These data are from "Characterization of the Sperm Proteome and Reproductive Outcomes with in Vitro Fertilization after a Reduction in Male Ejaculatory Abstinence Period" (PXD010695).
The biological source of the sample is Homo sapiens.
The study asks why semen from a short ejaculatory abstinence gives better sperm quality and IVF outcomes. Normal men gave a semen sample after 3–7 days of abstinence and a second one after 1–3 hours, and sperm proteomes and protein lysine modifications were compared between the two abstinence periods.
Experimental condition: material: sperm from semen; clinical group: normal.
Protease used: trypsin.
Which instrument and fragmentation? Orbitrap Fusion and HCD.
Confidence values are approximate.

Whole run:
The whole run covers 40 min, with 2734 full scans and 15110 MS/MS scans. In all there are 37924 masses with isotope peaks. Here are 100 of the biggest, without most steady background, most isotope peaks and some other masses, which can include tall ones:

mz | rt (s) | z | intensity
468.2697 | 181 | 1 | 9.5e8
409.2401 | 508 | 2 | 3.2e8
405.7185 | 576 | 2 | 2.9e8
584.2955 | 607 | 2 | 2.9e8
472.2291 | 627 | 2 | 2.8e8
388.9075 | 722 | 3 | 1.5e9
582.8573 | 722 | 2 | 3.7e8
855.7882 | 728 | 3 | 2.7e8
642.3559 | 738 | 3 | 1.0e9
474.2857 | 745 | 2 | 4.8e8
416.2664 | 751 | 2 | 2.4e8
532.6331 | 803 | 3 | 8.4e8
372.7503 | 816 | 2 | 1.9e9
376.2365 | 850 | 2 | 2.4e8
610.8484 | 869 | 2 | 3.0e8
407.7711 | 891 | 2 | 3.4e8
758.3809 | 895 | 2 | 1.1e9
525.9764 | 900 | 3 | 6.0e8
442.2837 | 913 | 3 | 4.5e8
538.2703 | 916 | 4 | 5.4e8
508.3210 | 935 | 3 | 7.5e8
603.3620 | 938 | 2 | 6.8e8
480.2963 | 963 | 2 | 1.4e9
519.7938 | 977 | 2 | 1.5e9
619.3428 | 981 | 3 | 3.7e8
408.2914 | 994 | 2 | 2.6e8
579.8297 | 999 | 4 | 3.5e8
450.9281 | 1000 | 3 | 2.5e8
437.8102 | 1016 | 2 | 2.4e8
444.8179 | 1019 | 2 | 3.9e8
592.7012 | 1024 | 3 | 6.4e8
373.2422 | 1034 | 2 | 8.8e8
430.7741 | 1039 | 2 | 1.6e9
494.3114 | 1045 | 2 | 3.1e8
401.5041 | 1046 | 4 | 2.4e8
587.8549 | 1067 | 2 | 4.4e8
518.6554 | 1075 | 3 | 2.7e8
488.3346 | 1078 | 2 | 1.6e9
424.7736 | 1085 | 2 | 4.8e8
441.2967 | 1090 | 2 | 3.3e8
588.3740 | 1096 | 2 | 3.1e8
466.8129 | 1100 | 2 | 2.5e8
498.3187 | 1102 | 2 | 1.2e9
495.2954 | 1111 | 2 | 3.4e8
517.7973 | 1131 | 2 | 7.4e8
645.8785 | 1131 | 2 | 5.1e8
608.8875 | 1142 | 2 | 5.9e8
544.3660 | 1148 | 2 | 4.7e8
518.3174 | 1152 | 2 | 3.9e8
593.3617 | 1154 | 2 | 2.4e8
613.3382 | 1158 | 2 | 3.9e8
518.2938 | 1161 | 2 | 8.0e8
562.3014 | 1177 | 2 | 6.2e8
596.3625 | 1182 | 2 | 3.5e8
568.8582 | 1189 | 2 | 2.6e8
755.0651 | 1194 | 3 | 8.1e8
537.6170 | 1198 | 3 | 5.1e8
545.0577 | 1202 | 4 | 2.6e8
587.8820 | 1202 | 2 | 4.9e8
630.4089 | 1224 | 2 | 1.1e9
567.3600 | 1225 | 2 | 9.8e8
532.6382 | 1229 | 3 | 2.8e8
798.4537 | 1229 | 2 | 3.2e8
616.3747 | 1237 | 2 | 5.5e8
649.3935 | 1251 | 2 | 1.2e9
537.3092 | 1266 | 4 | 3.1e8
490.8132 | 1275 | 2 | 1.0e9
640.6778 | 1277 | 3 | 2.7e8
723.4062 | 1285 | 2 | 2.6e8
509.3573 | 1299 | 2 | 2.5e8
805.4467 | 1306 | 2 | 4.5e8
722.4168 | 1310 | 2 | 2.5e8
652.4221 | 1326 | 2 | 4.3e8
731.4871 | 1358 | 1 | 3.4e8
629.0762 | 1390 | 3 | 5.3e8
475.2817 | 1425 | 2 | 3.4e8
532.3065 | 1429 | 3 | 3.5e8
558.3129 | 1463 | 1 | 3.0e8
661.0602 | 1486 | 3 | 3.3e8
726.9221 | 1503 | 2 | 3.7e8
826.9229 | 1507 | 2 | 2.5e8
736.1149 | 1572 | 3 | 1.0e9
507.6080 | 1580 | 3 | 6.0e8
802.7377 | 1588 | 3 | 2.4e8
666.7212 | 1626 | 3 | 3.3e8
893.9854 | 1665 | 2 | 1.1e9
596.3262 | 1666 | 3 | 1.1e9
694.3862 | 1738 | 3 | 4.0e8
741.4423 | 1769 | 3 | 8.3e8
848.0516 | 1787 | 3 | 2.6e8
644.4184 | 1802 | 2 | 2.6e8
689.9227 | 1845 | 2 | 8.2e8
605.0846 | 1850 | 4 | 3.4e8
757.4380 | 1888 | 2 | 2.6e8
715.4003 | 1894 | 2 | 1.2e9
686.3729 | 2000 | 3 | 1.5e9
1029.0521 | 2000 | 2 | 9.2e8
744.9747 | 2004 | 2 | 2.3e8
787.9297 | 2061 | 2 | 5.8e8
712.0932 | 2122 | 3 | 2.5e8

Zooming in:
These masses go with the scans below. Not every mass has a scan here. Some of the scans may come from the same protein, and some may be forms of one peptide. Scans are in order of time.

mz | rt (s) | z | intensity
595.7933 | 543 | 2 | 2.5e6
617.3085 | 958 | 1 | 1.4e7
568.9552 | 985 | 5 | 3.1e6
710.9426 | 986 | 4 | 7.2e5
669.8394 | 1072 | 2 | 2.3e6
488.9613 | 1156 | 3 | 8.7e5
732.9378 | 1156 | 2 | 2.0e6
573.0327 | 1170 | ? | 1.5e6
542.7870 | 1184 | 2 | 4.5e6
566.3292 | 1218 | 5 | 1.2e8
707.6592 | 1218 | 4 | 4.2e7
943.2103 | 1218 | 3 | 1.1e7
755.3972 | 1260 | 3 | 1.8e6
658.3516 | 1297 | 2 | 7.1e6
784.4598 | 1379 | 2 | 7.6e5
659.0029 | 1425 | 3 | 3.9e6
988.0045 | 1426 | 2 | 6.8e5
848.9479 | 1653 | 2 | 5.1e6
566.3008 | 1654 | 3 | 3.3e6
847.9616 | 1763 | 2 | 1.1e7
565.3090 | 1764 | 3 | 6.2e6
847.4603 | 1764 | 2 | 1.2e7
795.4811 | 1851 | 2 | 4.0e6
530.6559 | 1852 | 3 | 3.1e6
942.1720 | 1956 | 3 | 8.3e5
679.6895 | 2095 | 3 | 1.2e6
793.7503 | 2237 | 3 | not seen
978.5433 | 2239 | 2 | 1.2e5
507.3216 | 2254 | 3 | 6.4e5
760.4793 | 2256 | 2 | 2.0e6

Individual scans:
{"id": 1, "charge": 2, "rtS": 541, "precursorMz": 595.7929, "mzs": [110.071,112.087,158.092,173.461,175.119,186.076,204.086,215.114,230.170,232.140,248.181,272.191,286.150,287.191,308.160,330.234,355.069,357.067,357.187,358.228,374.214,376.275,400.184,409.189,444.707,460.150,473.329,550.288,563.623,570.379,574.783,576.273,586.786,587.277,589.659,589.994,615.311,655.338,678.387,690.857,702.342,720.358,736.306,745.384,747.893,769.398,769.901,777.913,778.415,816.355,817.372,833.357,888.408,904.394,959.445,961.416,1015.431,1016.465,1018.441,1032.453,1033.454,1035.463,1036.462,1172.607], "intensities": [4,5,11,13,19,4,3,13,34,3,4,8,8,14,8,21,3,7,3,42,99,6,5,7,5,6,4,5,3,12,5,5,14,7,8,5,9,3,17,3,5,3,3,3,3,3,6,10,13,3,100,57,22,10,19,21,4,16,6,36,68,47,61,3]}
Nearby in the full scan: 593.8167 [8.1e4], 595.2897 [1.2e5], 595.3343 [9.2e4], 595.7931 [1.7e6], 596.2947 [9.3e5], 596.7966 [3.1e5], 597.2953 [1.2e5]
Shortlist: {"[TMT6plex]-GAPC[Carbamidomethyl]SDAAGR": 0.99}
Protein: Di-N-acetylchitobiase (CTBS, Q01459)
Fragment annotation: y1 at 175.119; y2 at 232.140; y4 at 374.214; y6 at 576.273; y7 at 736.306; y8 at 833.357; y9 at 904.394; b1 at 287.191; b2 at 358.228; b4 at 615.311; b5 at 702.342; b6 at 817.372; b7 at 888.408; b8 at 959.445; b9 at 1016.465; y1-NH3 at 158.092; y2-NH3 at 215.114; y3-NH3 at 286.150; y4-NH3 at 357.187; a2 at 330.234; parent-H2O(2+) at 586.786; parent-NH3(2+) at 587.277; int. PC[Carbamidomethyl]SD at 460.150; Imm-R-NH3 at 112.087; cleaved tag at 230.170

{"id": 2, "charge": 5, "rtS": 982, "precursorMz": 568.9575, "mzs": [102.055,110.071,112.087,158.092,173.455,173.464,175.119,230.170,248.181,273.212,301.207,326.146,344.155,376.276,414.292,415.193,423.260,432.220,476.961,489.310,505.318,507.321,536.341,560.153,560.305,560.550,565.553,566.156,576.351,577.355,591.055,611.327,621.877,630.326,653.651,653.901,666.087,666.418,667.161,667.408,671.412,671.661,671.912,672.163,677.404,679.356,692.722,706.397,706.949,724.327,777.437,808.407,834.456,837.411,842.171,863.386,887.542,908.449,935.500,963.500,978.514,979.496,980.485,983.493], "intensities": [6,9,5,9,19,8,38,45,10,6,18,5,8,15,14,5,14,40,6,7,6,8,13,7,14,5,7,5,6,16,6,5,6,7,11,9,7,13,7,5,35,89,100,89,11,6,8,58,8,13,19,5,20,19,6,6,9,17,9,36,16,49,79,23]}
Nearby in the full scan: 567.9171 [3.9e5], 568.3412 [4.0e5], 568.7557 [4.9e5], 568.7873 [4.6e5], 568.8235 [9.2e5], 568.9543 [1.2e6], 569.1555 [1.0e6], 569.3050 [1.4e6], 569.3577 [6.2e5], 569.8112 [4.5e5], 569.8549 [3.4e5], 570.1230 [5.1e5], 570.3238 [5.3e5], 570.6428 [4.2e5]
Shortlist: {"[TMT6plex]-EK[TMT6plex]EPEK[TMT6plex]PAK[TMT6plex]PLTAEK[TMT6plex]": 0.90}
Protein: Stromal membrane-associated protein 1 (SMAP1, Q8IYB5)
Fragment annotation: y1 at 376.276; y2 at 505.318; y3 at 576.351; y4 at 677.404; y6 at 887.542; y9(2+) at 706.949; y12(3+) at 666.087; b3(2+) at 423.260; b6(3+) at 476.961; parent-NH3(5+) at 565.553; Imm-E at 102.055; cleaved tag at 230.170; y12(3+) 13C at 666.418
Probable second peptide in the scan: [TMT6plex]-ALYEAGER (2+), giving y1 at 175.119; b2 at 414.292; y4 at 432.220; b3 at 577.355; b4 at 706.397; y6 at 724.327; b5 at 777.437; b6 at 834.456; y7 at 837.411; b7 at 963.500

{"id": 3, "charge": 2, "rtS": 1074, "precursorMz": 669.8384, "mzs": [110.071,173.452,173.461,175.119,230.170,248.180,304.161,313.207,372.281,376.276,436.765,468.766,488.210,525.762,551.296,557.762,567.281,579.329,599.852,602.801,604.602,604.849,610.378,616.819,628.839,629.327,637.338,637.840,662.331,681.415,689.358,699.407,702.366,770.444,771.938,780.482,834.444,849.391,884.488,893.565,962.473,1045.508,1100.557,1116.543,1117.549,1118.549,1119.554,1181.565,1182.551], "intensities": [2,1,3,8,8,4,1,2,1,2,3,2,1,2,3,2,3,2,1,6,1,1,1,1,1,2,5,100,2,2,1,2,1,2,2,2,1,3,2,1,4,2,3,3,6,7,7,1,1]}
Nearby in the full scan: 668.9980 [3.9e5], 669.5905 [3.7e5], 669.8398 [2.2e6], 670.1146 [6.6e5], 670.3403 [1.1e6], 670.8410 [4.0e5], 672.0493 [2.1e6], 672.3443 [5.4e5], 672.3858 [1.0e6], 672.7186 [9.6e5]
Shortlist: {"[TMT6plex]-M[Oxidation]LC[Carbamidomethyl]LANSER": 0.90}
Protein: Dynein axonemal heavy chain 6 (DNAH6, Q9C0G6)
Fragment annotation: y1 at 175.119; y2 at 304.161; y6 at 689.358; y7 at 849.391; y8 at 962.473; b5 at 834.444; y4-NH3 at 488.210; b4-CH4SO at 699.407; b5-CH4SO at 770.444; b6-CH4SO at 884.488; b8-CH4SO at 1100.557; parent-CH4SO(2+) at 637.840; cleaved tag at 230.170
Probable second peptide in the scan: [TMT6plex]-TNEQM[Oxidation]HQLVAAYK[TMT6plex] (3+), giving y1 at 376.276; y3 at 610.378; y4 at 681.415; b4 at 702.366; y5 at 780.482; y6 at 893.565

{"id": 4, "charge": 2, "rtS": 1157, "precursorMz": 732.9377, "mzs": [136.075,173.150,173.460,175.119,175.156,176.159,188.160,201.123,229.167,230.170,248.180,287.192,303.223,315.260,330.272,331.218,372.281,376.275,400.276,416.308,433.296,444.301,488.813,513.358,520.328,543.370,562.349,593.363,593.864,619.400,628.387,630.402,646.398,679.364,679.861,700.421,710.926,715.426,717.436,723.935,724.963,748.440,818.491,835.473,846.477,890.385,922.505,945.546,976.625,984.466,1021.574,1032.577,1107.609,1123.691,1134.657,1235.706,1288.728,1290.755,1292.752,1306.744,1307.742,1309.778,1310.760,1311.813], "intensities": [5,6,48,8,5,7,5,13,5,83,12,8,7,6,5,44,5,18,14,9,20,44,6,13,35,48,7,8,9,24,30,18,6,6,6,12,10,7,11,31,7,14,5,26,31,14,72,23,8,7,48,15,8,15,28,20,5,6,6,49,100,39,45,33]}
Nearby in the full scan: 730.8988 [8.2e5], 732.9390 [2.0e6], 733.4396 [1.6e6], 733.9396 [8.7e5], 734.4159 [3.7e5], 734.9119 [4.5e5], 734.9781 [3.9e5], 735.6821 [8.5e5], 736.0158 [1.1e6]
Shortlist: {"[TMT6plex]-TIVSSEVSGK[TMT6plex]": 0.99}
Protein: Phosphatidylinositol 4,5-bisphosphate 3-kinase catalytic subunit beta isoform (PIK3CB, P42338)
Fragment annotation: y1 at 376.275; y2 at 433.296; y3 at 520.328; y4 at 619.400; y5 at 748.440; y6 at 835.473; y7 at 922.505; y8 at 1021.574; y9 at 1134.657; b1 at 331.218; b2 at 444.301; b3 at 543.370; b4 at 630.402; b5 at 717.436; b6 at 846.477; b7 at 945.546; b8 at 1032.577; a1 at 303.223; a2 at 416.308; parent-H2O(2+) at 723.935; cleaved tag at 230.170

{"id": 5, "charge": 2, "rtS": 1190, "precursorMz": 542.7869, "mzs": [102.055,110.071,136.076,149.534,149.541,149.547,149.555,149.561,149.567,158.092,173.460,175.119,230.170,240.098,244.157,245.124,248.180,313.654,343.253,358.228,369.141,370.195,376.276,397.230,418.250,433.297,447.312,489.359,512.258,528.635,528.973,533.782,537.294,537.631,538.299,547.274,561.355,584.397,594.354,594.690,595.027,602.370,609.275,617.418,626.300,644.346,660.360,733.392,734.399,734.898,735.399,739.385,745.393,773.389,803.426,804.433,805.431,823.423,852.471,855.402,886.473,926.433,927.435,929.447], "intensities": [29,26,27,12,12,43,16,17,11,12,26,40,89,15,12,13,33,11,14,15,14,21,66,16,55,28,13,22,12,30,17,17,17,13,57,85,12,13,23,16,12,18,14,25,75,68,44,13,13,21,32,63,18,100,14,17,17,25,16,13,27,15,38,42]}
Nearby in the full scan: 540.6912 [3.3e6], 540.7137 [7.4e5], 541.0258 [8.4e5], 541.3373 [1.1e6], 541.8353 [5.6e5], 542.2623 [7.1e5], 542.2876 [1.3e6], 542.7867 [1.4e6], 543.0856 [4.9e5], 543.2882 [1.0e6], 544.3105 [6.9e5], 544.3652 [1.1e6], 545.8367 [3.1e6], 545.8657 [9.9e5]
Shortlist: {"[TMT6plex]-AMDLYSR": 0.90}
Protein: Dynein axonemal heavy chain 6 (DNAH6, Q9C0G6)
Fragment annotation: y1 at 175.119; y4 at 538.299; b3 at 547.274; b4 at 660.360; b5 at 823.423; y1-NH3 at 158.092; y2-NH3 at 245.124; parent-H2O(2+) at 533.782; Imm-Y at 136.076; cleaved tag at 230.170

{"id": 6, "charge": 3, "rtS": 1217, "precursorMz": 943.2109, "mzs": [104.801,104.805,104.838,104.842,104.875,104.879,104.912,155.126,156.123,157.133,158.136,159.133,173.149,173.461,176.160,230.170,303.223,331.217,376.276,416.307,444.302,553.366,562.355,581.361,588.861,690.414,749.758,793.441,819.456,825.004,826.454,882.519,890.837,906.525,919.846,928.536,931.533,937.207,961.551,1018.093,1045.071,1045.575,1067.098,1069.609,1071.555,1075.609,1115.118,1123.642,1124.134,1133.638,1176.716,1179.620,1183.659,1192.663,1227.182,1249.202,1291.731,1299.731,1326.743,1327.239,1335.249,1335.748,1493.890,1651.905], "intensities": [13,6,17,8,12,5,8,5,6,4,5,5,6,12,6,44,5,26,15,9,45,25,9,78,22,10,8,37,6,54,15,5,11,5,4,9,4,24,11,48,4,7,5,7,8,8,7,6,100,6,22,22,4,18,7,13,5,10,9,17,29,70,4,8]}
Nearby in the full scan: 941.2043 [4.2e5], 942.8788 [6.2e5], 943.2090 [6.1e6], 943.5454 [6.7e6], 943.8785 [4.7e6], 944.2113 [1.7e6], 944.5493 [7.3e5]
Shortlist: {"[TMT6plex]-TLHPDLGTDK[TMT6plex]DK[TMT6plex]EQWK[TMT6plex]": 0.99}
Protein: L-lactate dehydrogenase A chain (LDHA, P00338)
Fragment annotation: y1 at 376.276; y2 at 562.355; y3 at 690.414; y4 at 819.456; y5 at 1176.716; y5(2+) at 588.861; y6 at 1291.731; y7(2+) at 825.004; y8(2+) at 882.519; y10(2+) at 961.551; y11(2+) at 1018.093; y12(2+) at 1075.609; y13(2+) at 1124.134; y13(3+) at 749.758; y14(2+) at 1192.663; y15(2+) at 1249.202; b1 at 331.217; b2 at 444.302; b3 at 581.361; b5 at 793.441; b6 at 906.525; b9 at 1179.620; b11 at 1651.905; b11(2+) at 826.454; b13(2+) at 1069.609; b14(2+) at 1133.638; y12-NH3(2+) at 1067.098; y14-H2O(2+) at 1183.659; a1 at 303.223; a2 at 416.307; a3 at 553.366; parent-H2O(3+) at 937.207; cleaved tag at 230.170

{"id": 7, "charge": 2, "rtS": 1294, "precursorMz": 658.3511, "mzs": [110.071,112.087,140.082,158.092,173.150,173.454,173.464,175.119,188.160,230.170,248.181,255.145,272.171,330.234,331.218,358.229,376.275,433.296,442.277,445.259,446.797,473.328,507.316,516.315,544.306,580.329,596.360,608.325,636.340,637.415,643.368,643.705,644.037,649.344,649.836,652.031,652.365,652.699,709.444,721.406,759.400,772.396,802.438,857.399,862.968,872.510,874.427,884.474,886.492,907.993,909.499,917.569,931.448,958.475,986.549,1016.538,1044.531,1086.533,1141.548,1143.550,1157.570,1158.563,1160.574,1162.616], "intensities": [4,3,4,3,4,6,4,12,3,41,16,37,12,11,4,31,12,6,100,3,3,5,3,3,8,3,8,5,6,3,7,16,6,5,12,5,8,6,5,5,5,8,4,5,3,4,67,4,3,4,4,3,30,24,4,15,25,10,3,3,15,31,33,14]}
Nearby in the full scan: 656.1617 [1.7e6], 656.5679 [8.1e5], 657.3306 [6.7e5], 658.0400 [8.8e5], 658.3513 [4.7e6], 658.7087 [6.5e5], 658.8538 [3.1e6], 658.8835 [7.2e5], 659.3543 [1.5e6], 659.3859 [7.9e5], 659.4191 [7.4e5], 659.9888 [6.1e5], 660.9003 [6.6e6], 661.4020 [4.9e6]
Shortlist: {"[TMT6plex]-QWNTDGLPR": 0.99}
Protein: Dynein axonemal heavy chain 6 (DNAH6, Q9C0G6)
Fragment annotation: y1 at 175.119; y2 at 272.171; y4 at 442.277; y7 at 772.396; y8 at 958.475; b1 at 358.229; b2 at 544.306; b4 at 759.400; b5 at 874.427; b6 at 931.448; b7 at 1044.531; y1-NH3 at 158.092; y2-NH3 at 255.145; b5-NH3 at 857.399; a1 at 330.234; a2 at 516.315; a7 at 1016.538; parent-H2O(2+) at 649.344; parent-NH3(2+) at 649.836; Imm-R-NH3 at 112.087; cleaved tag at 230.170

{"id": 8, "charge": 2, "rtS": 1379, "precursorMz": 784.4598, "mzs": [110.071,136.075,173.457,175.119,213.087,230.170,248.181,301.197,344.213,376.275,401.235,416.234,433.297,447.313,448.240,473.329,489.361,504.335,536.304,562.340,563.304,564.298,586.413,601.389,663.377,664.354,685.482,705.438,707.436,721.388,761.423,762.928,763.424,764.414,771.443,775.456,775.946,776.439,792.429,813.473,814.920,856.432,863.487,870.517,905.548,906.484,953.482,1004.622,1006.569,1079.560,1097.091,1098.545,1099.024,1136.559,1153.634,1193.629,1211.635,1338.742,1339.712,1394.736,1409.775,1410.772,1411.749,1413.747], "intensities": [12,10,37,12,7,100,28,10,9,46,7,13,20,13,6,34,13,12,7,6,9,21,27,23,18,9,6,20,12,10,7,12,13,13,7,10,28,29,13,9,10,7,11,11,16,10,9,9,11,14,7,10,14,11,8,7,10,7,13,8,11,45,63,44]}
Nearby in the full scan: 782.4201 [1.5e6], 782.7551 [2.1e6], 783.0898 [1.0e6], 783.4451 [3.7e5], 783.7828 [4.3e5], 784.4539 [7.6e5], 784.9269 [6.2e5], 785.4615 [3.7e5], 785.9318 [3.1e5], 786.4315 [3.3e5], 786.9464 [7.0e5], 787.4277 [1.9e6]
Shortlist: {"[TMT6plex]-NGYVTVSEIK[TMT6plex]": 0.99}
Protein: Vacuolar-sorting protein SNF8 (SNF8, Q96H20)
Fragment annotation: y1 at 376.275; y2 at 489.361; y4 at 705.438; y6 at 905.548; y7 at 1004.622; b1 at 344.213; b2 at 401.235; b3 at 564.298; b5 at 764.414; b6 at 863.487; b8 at 1079.560; a3 at 536.304; parent-H2O(2+) at 775.456; parent-NH3(2+) at 775.946; Imm-Y at 136.075; cleaved tag at 230.170

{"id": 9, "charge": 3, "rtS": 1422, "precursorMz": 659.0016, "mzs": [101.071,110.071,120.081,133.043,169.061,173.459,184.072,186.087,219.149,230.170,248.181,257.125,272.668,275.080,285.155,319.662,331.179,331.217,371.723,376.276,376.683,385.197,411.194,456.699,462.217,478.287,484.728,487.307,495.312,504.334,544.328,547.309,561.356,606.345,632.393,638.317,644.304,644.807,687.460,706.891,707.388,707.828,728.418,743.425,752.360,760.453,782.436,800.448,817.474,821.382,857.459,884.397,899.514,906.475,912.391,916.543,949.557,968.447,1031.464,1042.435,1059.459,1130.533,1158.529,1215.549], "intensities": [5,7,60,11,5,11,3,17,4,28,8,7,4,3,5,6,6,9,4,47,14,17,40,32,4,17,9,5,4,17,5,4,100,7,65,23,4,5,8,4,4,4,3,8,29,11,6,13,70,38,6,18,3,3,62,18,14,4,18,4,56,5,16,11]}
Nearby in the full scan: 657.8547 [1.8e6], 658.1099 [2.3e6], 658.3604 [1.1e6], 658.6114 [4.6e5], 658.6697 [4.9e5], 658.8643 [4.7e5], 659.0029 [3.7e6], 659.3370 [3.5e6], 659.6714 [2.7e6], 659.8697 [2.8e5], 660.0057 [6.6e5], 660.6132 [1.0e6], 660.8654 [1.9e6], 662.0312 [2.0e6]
Shortlist: {"[TMT6plex]-TFC[Carbamidomethyl]NC[Carbamidomethyl]FVGQAGQK[TMT6plex]": 0.99}
Protein: Phospholipase A-2-activating protein (PLAA, Q9Y263)
Fragment annotation: y1 at 376.276; y2 at 504.334; y3 at 561.356; y4 at 632.393; y5 at 760.453; y6 at 817.474; y7 at 916.543; b1 at 331.217; b2 at 478.287; b3 at 638.317; b4 at 752.360; b5 at 912.391; b6 at 1059.459; b7 at 1158.529; b8 at 1215.549; y2-NH3 at 487.307; y3-NH3 at 544.328; y3-NH3(2+) at 272.668; y5-NH3 at 743.425; y6-NH3 at 800.448; y7-NH3 at 899.514; b6-NH3 at 1042.435; a5 at 884.397; a6 at 1031.464; a7 at 1130.533; int. GQ at 186.087; int. GQA at 257.125; int. C[Carbamidomethyl]N at 275.080; int. VGQ at 285.155; Imm-Q at 101.071; Imm-F at 120.081; Imm-C(cam) at 133.043; cleaved tag at 230.170

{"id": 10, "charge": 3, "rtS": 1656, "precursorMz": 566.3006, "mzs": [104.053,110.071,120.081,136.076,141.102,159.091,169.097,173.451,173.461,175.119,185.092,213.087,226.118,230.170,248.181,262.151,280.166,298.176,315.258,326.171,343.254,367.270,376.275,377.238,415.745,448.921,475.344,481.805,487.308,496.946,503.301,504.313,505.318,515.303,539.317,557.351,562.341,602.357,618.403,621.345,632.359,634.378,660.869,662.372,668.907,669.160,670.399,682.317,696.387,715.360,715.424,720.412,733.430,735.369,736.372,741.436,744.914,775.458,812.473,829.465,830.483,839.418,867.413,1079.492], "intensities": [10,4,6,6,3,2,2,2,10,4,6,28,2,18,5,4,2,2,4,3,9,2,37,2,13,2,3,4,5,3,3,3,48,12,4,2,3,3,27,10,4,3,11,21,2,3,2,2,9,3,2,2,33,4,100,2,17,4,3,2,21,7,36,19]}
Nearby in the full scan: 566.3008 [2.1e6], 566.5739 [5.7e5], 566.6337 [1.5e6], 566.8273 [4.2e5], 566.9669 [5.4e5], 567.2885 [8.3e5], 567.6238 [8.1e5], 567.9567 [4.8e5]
Shortlist: {"[TMT6plex]-IYDDMPDIEK[TMT6plex]": 0.99}
Protein: Dynein axonemal heavy chain 6 (DNAH6, Q9C0G6)
Fragment annotation: y1 at 376.275; y2 at 505.318; y3 at 618.403; y4 at 733.430; y5 at 830.483; y5(2+) at 415.745; b1 at 343.254; b3 at 621.345; b4 at 736.372; b5 at 867.413; b7 at 1079.492; y2-H2O at 487.308; y4-H2O at 715.424; y5-H2O at 812.473; a1 at 315.258; a5 at 839.418; int. PD-CO at 185.092; int. PD at 213.087; int. PDI at 326.171; Imm-M at 104.053; Imm-Y at 136.076; cleaved tag at 230.170

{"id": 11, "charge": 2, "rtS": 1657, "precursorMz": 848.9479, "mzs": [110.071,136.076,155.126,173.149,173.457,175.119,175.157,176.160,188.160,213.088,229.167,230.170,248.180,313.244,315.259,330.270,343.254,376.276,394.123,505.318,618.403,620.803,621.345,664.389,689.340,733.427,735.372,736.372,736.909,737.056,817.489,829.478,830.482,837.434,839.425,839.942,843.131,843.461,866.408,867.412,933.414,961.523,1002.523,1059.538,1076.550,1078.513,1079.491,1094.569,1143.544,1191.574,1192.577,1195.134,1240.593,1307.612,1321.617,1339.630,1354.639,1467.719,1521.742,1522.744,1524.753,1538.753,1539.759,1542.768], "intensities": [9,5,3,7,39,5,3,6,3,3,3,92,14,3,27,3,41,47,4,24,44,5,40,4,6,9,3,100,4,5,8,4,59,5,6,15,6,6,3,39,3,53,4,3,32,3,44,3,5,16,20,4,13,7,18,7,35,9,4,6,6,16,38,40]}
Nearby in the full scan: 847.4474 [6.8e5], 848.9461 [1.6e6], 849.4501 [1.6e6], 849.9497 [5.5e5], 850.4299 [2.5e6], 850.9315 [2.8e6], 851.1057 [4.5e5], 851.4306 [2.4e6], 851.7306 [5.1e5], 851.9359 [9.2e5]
Same neutral mass as scan 10, in a different charge state and at about the same time. The peaks in common include that scan's b4, b5, b7, y1, y2, y3, y4 and y5.
Shortlist: {"[TMT6plex]-IYDDMPDIEK[TMT6plex]": 0.99}
Protein: Dynein axonemal heavy chain 6 (DNAH6, Q9C0G6)
Fragment annotation: y1 at 376.276; y2 at 505.318; y3 at 618.403; y4 at 733.427; y5 at 830.482; y6 at 961.523; y7 at 1076.550; y8 at 1191.574; y9 at 1354.639; b1 at 343.254; b3 at 621.345; b4 at 736.372; b5 at 867.412; b7 at 1079.491; b8 at 1192.577; b9 at 1321.617; a1 at 315.259; parent-H2O(2+) at 839.942; int. PD at 213.088; int. YDD at 394.123; Imm-Y at 136.076; cleaved tag at 230.170

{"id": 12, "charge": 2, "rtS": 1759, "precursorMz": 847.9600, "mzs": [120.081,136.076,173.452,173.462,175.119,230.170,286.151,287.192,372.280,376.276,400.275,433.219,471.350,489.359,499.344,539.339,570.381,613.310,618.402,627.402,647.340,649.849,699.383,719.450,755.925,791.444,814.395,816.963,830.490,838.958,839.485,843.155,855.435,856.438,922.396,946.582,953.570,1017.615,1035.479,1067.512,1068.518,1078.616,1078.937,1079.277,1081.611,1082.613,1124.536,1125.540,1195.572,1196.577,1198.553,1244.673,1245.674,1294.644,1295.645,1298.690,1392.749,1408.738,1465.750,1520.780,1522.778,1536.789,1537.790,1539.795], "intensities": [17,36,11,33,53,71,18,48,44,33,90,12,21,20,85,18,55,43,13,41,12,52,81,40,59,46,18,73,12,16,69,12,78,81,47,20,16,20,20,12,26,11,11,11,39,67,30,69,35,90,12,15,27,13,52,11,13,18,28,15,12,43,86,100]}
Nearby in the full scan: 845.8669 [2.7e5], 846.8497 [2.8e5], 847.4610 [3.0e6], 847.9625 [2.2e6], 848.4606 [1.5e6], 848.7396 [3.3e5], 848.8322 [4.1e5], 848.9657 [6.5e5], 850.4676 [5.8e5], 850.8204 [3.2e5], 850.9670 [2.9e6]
Shortlist: {"[TMT6plex]-GLVAGPDLEYFQR with an M+1 precursor": 0.99}
Protein: Cytochrome b5 domain-containing protein 1 (CYB5D1, Q6P9G0)
Fragment annotation: y1 at 175.119; y4 at 613.310; y6 at 855.435; y8 at 1067.512; y9 at 1124.536; y10 at 1195.572; y11 at 1294.644; b1 at 287.192; b2 at 400.275; b3 at 499.344; b4 at 570.381; b5 at 627.402; b7 at 839.485; b9 at 1081.611; b10 at 1244.673; y2-NH3 at 286.151; y3-NH3 at 433.219; a2 at 372.280; a3 at 471.350; Imm-F at 120.081; Imm-Y at 136.076; cleaved tag at 230.170; y6 13C at 856.438; y8 13C at 1068.518; b9 13C at 1082.613; y9 13C at 1125.540; y10 13C at 1196.577; b10 13C at 1245.674; y11 13C at 1295.645

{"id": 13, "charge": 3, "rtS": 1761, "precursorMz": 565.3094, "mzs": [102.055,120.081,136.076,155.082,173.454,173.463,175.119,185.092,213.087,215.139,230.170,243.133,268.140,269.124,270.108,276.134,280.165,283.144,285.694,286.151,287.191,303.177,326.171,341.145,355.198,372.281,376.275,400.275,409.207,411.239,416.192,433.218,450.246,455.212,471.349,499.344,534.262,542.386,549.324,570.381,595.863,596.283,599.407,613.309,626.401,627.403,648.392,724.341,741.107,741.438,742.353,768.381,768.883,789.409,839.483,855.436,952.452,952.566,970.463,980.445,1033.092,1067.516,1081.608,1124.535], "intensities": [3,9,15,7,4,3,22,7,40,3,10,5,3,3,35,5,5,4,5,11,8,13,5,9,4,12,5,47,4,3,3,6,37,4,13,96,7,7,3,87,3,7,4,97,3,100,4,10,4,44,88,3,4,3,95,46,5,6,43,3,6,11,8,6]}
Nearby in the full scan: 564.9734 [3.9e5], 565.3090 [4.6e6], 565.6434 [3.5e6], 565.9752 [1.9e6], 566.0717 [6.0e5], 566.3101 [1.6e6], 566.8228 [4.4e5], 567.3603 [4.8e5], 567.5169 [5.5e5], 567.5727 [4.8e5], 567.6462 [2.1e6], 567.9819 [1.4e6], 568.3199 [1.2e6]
Shortlist: {"[TMT6plex]-GLVAGPDLEYFQR": 0.99}
Protein: Cytochrome b5 domain-containing protein 1 (CYB5D1, Q6P9G0)
Fragment annotation: y1 at 175.119; y2 at 303.177; y3 at 450.246; y4 at 613.309; y5 at 742.353; y6 at 855.436; y7 at 970.463; y8 at 1067.516; y8(2+) at 534.262; y9 at 1124.535; b1 at 287.191; b2 at 400.275; b3 at 499.344; b4 at 570.381; b5 at 627.403; b7 at 839.483; b8 at 952.566; b9 at 1081.608; y2-NH3 at 286.151; y3-NH3 at 433.218; y4-NH3 at 596.283; y5-H2O at 724.341; y7-H2O at 952.452; a2 at 372.281; a3 at 471.349; a4 at 542.386; a5 at 599.407; int. GP at 155.082; int. PD-CO at 185.092; int. PD at 213.087; int. LE-CO at 215.139; int. LE at 243.133; int. GPD at 270.108; int. FQ at 276.134; int. PDL at 326.171; int. AGPD at 341.145; int. PDLE at 455.212; Imm-E at 102.055; Imm-F at 120.081; Imm-Y at 136.076; cleaved tag at 230.170

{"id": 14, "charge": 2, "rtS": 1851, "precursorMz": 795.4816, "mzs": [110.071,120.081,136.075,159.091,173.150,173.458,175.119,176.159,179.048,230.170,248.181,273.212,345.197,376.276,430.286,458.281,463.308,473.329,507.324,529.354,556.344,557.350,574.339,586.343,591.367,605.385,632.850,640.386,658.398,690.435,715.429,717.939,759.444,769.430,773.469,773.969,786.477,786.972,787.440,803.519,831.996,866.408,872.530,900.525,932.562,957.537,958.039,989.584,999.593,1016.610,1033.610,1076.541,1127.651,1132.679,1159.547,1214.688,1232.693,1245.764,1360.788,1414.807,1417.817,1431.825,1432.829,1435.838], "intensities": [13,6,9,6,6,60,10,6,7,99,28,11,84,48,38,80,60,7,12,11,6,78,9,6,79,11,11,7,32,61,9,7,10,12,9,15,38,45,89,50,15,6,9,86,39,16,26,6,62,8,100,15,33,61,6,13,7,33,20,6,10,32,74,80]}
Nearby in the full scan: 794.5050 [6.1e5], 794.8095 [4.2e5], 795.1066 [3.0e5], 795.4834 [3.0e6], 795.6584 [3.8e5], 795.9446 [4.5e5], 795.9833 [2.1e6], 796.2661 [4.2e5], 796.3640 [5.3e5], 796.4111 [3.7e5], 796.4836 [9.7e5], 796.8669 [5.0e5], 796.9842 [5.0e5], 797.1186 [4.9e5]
Shortlist: {"[TMT6plex]-DIVTELVQSK[TMT6plex]": 0.99}
Protein: Dynein axonemal heavy chain 6 (DNAH6, Q9C0G6)
Fragment annotation: y1 at 376.276; y2 at 463.308; y3 at 591.367; y4 at 690.435; y5 at 803.519; y6 at 932.562; y7 at 1033.610; y8 at 1132.679; y9 at 1245.764; b1 at 345.197; b2 at 458.281; b3 at 557.350; b4 at 658.398; b5 at 787.440; b6 at 900.525; b7 at 999.593; b8 at 1127.651; b9 at 1214.688; y3-NH3 at 574.339; b4-H2O at 640.386; b5-H2O at 769.430; a2 at 430.286; a3 at 529.354; a5 at 759.444; a6 at 872.530; parent-H2O(2+) at 786.477; parent-NH3(2+) at 786.972; cleaved tag at 230.170

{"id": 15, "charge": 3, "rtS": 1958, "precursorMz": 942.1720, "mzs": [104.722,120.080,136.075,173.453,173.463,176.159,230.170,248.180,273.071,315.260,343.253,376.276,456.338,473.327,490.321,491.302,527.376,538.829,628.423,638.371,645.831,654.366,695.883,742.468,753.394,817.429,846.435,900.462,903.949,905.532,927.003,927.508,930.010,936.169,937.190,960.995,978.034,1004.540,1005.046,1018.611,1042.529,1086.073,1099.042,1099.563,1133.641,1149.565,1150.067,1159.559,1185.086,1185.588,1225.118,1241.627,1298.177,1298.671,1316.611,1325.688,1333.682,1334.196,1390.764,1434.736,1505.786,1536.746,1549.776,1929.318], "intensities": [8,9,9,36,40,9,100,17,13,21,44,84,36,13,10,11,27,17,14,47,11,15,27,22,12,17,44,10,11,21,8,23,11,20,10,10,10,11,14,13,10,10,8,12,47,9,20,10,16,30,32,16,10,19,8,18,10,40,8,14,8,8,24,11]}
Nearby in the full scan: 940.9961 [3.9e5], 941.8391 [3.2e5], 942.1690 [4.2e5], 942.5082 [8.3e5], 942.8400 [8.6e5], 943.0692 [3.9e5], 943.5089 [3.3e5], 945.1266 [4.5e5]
Shortlist: {"[TMT6plex]-LLATNYLDWDDTK[TMT6plex]YYDK[TMT6plex]": 0.99}
Protein: Testis-expressed protein 11 (TEX11, Q8IYF3)
Fragment annotation: y1 at 376.276; y2 at 491.302; y3 at 654.366; y4 at 817.429; y6(2+) at 638.371; y7 at 1390.764; y7(2+) at 695.883; y8 at 1505.786; y8(2+) at 753.394; y9(2+) at 846.435; y10(2+) at 903.949; y13(2+) at 1099.042; y14(2+) at 1149.565; y15(2+) at 1185.086; y16(2+) at 1241.627; b1 at 343.253; b2 at 456.338; b3 at 527.376; b4 at 628.423; b5 at 742.468; b6 at 905.532; b7 at 1018.611; b8 at 1133.641; b10 at 1434.736; b11 at 1549.776; b13(2+) at 1004.540; b14(2+) at 1086.073; b16(2+) at 1225.118; a1 at 315.260; parent-H2O(3+) at 936.169; Imm-Y at 136.075; cleaved tag at 230.170; b13(2+) 13C at 1005.046; y14(2+) 13C at 1150.067; y15(2+) 13C at 1185.588

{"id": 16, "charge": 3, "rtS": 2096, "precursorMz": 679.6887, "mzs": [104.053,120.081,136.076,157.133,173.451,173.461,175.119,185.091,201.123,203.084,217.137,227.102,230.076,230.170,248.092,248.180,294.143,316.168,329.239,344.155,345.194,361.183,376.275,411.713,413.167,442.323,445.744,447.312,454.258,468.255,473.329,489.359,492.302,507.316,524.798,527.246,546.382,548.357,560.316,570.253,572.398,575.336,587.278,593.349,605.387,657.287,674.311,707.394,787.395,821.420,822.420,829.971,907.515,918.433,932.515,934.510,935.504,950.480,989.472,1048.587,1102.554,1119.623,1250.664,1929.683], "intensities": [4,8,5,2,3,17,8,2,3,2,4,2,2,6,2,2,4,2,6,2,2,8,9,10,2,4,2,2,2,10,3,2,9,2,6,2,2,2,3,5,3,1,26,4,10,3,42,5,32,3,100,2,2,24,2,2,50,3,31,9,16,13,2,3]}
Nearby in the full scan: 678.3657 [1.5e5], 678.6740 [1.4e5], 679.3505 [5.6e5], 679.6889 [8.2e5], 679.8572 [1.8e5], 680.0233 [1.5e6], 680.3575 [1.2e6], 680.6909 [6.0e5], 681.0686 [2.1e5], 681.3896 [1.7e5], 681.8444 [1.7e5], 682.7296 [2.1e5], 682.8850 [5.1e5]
Shortlist: {"[TMT6plex]-VYTNDILAMLSPEGER": 0.99}
Protein: Dynein axonemal heavy chain 6 (DNAH6, Q9C0G6)
Fragment annotation: y1 at 175.119; y3 at 361.183; y5 at 587.278; y5(2+) at 294.143; y6 at 674.311; y7 at 787.395; y8 at 918.433; y9 at 989.472; y10 at 1102.554; b1 at 329.239; b2 at 492.302; b3 at 593.349; b4 at 707.394; b5 at 822.420; b6 at 935.504; b7 at 1048.587; b8 at 1119.623; b9 at 1250.664; y3-NH3 at 344.155; y5-NH3 at 570.253; y6-NH3 at 657.287; b3-H2O at 575.336; int. SP at 185.091; int. LS at 201.123; int. AM at 203.084; int. PE at 227.102; int. ND at 230.076; int. LAM at 316.168; int. PEGE at 413.167; Imm-M at 104.053; Imm-Y at 136.076; cleaved tag at 230.170

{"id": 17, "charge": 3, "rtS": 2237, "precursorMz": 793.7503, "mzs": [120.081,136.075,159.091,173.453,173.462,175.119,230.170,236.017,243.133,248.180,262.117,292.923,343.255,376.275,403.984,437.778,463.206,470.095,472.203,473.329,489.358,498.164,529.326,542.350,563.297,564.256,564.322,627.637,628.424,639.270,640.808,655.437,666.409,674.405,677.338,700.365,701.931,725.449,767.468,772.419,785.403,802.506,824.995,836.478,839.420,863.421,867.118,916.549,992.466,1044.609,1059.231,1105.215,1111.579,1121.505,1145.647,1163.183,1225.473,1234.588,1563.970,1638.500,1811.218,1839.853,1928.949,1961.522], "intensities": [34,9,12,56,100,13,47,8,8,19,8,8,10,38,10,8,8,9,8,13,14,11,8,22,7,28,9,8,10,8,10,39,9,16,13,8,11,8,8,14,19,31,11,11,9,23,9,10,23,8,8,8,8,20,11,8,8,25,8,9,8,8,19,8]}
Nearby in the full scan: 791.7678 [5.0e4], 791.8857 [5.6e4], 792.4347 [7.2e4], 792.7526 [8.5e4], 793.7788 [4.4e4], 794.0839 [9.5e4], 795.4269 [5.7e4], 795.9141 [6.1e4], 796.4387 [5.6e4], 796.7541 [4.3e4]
Shortlist: {"[TMT6plex]-QLALFNQTLEEWLTC[Carbamidomethyl]QR": 0.95}
Protein: Dynein axonemal heavy chain 6 (DNAH6, Q9C0G6)
Fragment annotation: y1 at 175.119; y3 at 463.206; y4 at 564.256; y5 at 677.338; y6 at 863.421; y7 at 992.466; y8 at 1121.505; y9 at 1234.588; b3 at 542.350; b4 at 655.437; b5 at 802.506; b6 at 916.549; b7 at 1044.609; b8 at 1145.647; Imm-F at 120.081; Imm-W at 159.091; cleaved tag at 230.170

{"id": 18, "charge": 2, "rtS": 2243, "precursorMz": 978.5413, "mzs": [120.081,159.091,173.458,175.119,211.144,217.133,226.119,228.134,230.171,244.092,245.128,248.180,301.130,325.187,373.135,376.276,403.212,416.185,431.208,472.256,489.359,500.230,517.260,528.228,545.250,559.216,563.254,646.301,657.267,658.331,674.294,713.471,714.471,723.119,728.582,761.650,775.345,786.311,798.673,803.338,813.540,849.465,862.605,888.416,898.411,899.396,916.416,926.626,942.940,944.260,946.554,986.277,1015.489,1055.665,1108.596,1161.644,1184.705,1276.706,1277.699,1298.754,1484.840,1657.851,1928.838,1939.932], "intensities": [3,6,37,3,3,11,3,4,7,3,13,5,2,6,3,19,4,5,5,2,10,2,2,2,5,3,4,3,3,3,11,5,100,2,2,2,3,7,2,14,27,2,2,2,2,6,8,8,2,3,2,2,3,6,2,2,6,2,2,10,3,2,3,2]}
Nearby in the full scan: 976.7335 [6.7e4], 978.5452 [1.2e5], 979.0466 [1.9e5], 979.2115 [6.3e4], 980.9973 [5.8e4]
Shortlist: no confident match

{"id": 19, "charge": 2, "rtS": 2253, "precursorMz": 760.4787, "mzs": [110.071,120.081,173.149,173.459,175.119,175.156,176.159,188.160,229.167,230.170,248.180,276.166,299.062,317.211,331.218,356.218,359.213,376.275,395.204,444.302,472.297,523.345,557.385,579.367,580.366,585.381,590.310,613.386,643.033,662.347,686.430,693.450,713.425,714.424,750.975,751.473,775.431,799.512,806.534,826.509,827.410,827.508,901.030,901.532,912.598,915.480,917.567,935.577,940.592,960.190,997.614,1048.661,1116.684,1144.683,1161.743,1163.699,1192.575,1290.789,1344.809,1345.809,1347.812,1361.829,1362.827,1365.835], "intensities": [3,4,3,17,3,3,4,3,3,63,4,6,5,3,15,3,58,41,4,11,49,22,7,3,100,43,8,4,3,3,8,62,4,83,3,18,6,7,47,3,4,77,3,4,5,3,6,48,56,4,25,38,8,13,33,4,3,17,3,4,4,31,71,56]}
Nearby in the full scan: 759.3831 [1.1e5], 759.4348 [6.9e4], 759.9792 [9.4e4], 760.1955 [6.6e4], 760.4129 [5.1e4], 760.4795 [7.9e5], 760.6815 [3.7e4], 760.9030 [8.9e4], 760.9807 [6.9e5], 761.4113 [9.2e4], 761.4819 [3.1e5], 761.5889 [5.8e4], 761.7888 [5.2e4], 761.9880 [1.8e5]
Shortlist: {"[TMT6plex]-ELLELLGFK[TMT6plex]": 0.99}
Protein: Glutathione S-transferase C-terminal domain-containing protein (GSTCD, Q8NEC7)
Fragment annotation: y1 at 376.275; y2 at 523.345; y3 at 580.366; y4 at 693.450; y5 at 806.534; y6 at 935.577; y7 at 1048.661; y8 at 1161.743; b1 at 359.213; b2 at 472.297; b3 at 585.381; b4 at 714.424; b5 at 827.508; b6 at 940.592; b7 at 997.614; b8 at 1144.683; y6-H2O at 917.567; a1 at 331.218; a2 at 444.302; a3 at 557.385; a4 at 686.430; a5 at 799.512; a6 at 912.598; a8 at 1116.684; parent-H2O(2+) at 751.473; int. LLE at 356.218; Imm-F at 120.081; cleaved tag at 230.170

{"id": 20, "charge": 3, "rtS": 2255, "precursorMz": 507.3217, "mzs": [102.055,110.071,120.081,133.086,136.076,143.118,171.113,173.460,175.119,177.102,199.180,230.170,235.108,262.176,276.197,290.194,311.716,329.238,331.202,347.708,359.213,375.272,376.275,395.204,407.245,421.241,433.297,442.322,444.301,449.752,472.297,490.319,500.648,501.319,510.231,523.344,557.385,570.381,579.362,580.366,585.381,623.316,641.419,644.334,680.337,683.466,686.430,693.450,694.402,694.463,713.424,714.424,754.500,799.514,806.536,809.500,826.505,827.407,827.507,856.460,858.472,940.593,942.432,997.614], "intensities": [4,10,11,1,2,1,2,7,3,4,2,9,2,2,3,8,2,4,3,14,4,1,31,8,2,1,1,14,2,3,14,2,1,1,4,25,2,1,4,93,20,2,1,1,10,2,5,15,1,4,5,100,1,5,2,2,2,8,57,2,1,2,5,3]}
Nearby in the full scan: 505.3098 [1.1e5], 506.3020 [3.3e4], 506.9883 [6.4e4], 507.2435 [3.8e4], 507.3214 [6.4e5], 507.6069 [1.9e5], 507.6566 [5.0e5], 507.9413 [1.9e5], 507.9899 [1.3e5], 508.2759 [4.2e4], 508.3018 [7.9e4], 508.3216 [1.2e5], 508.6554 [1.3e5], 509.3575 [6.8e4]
Same neutral mass as scan 19, at another charge and at about the same time. Recurring here: that scan's b5, b6, b7, y1, y2, y3, y4 and y5.
Shortlist: {"[TMT6plex]-ELLELLGFK[TMT6plex]": 0.99}
Protein: Glutathione S-transferase C-terminal domain-containing protein (GSTCD, Q8NEC7)
Fragment annotation: y1 at 376.275; y2 at 523.344; y2(2+) at 262.176; y3 at 580.366; y4 at 693.450; y5 at 806.536; b1 at 359.213; b2 at 472.297; b3 at 585.381; b4 at 714.424; b5 at 827.507; b6 at 940.593; b7 at 997.614; b5-H2O at 809.500; a2 at 444.301; a3 at 557.385; a4 at 686.430; a5 at 799.514; parent-H2O(3+) at 501.319; int. LG-CO at 143.118; int. LG at 171.113; Imm-E at 102.055; Imm-F at 120.081; cleaved tag at 230.170
Probable second peptide in the scan: [TMT6plex]-VLHDFGLDGYR (3+), giving y1 at 175.119; y3 at 395.204; b2 at 442.322; y4 at 510.231; y5 at 623.316; y6 at 680.337; y7 at 827.407; y8 at 942.432

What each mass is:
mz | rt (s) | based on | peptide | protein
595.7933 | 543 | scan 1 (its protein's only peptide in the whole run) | [TMT6plex]-GAPC[Carbamidomethyl]SDAAGR | CTBS (rests on one peptide)
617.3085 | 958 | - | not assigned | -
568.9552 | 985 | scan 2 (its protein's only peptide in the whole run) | [TMT6plex]-EK[TMT6plex]EPEK[TMT6plex]PAK[TMT6plex]PLTAEK[TMT6plex] | SMAP1 (rests on one peptide)
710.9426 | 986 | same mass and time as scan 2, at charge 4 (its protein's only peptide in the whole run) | [TMT6plex]-EK[TMT6plex]EPEK[TMT6plex]PAK[TMT6plex]PLTAEK[TMT6plex] | SMAP1 (rests on one peptide)
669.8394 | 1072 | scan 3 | [TMT6plex]-M[Oxidation]LC[Carbamidomethyl]LANSER | DNAH6
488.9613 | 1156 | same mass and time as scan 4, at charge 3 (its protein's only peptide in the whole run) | [TMT6plex]-TIVSSEVSGK[TMT6plex] | PIK3CB (rests on one peptide)
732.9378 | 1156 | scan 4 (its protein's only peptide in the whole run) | [TMT6plex]-TIVSSEVSGK[TMT6plex] | PIK3CB (rests on one peptide)
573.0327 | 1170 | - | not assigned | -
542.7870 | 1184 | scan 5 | [TMT6plex]-AMDLYSR | DNAH6
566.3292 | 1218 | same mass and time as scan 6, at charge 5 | [TMT6plex]-TLHPDLGTDK[TMT6plex]DK[TMT6plex]EQWK[TMT6plex] | LDHA
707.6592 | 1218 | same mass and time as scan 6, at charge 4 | [TMT6plex]-TLHPDLGTDK[TMT6plex]DK[TMT6plex]EQWK[TMT6plex] | LDHA
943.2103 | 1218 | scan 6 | [TMT6plex]-TLHPDLGTDK[TMT6plex]DK[TMT6plex]EQWK[TMT6plex] | LDHA
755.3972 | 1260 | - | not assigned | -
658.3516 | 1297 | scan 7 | [TMT6plex]-QWNTDGLPR | DNAH6
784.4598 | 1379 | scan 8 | [TMT6plex]-NGYVTVSEIK[TMT6plex] | SNF8
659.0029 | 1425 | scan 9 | [TMT6plex]-TFC[Carbamidomethyl]NC[Carbamidomethyl]FVGQAGQK[TMT6plex] | PLAA
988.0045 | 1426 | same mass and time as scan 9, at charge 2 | [TMT6plex]-TFC[Carbamidomethyl]NC[Carbamidomethyl]FVGQAGQK[TMT6plex] | PLAA
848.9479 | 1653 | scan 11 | [TMT6plex]-IYDDMPDIEK[TMT6plex] | DNAH6
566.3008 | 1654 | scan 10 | [TMT6plex]-IYDDMPDIEK[TMT6plex] | DNAH6
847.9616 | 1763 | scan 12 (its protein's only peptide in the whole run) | [TMT6plex]-GLVAGPDLEYFQR with an M+1 precursor | CYB5D1 (rests on one peptide)
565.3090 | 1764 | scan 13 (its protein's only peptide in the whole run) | [TMT6plex]-GLVAGPDLEYFQR | CYB5D1 (rests on one peptide)
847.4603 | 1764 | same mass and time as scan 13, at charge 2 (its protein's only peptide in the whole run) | [TMT6plex]-GLVAGPDLEYFQR | CYB5D1 (rests on one peptide)
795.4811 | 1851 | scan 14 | [TMT6plex]-DIVTELVQSK[TMT6plex] | DNAH6
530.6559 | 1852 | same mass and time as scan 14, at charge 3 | [TMT6plex]-DIVTELVQSK[TMT6plex] | DNAH6
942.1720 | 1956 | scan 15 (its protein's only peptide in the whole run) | [TMT6plex]-LLATNYLDWDDTK[TMT6plex]YYDK[TMT6plex] | TEX11 (rests on one peptide)
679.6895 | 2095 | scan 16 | [TMT6plex]-VYTNDILAMLSPEGER | DNAH6
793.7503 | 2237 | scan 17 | [TMT6plex]-QLALFNQTLEEWLTC[Carbamidomethyl]QR | DNAH6
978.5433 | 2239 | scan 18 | not assigned | -
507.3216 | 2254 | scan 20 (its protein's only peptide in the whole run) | [TMT6plex]-ELLELLGFK[TMT6plex] | GSTCD (rests on one peptide)
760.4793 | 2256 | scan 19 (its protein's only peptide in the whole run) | [TMT6plex]-ELLELLGFK[TMT6plex] | GSTCD (rests on one peptide)

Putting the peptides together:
- Scans 3, 5, 7, 10, 11, 14, 16 and 17: 7 peptides of Dynein axonemal heavy chain 6 (DNAH6, Q9C0G6). These scans cover residues 1090-1106, 1249-1264, 1390-1399, 1858-1866, 2388-2397, 2887-2893 and 3050-3058 of its 4158 residues.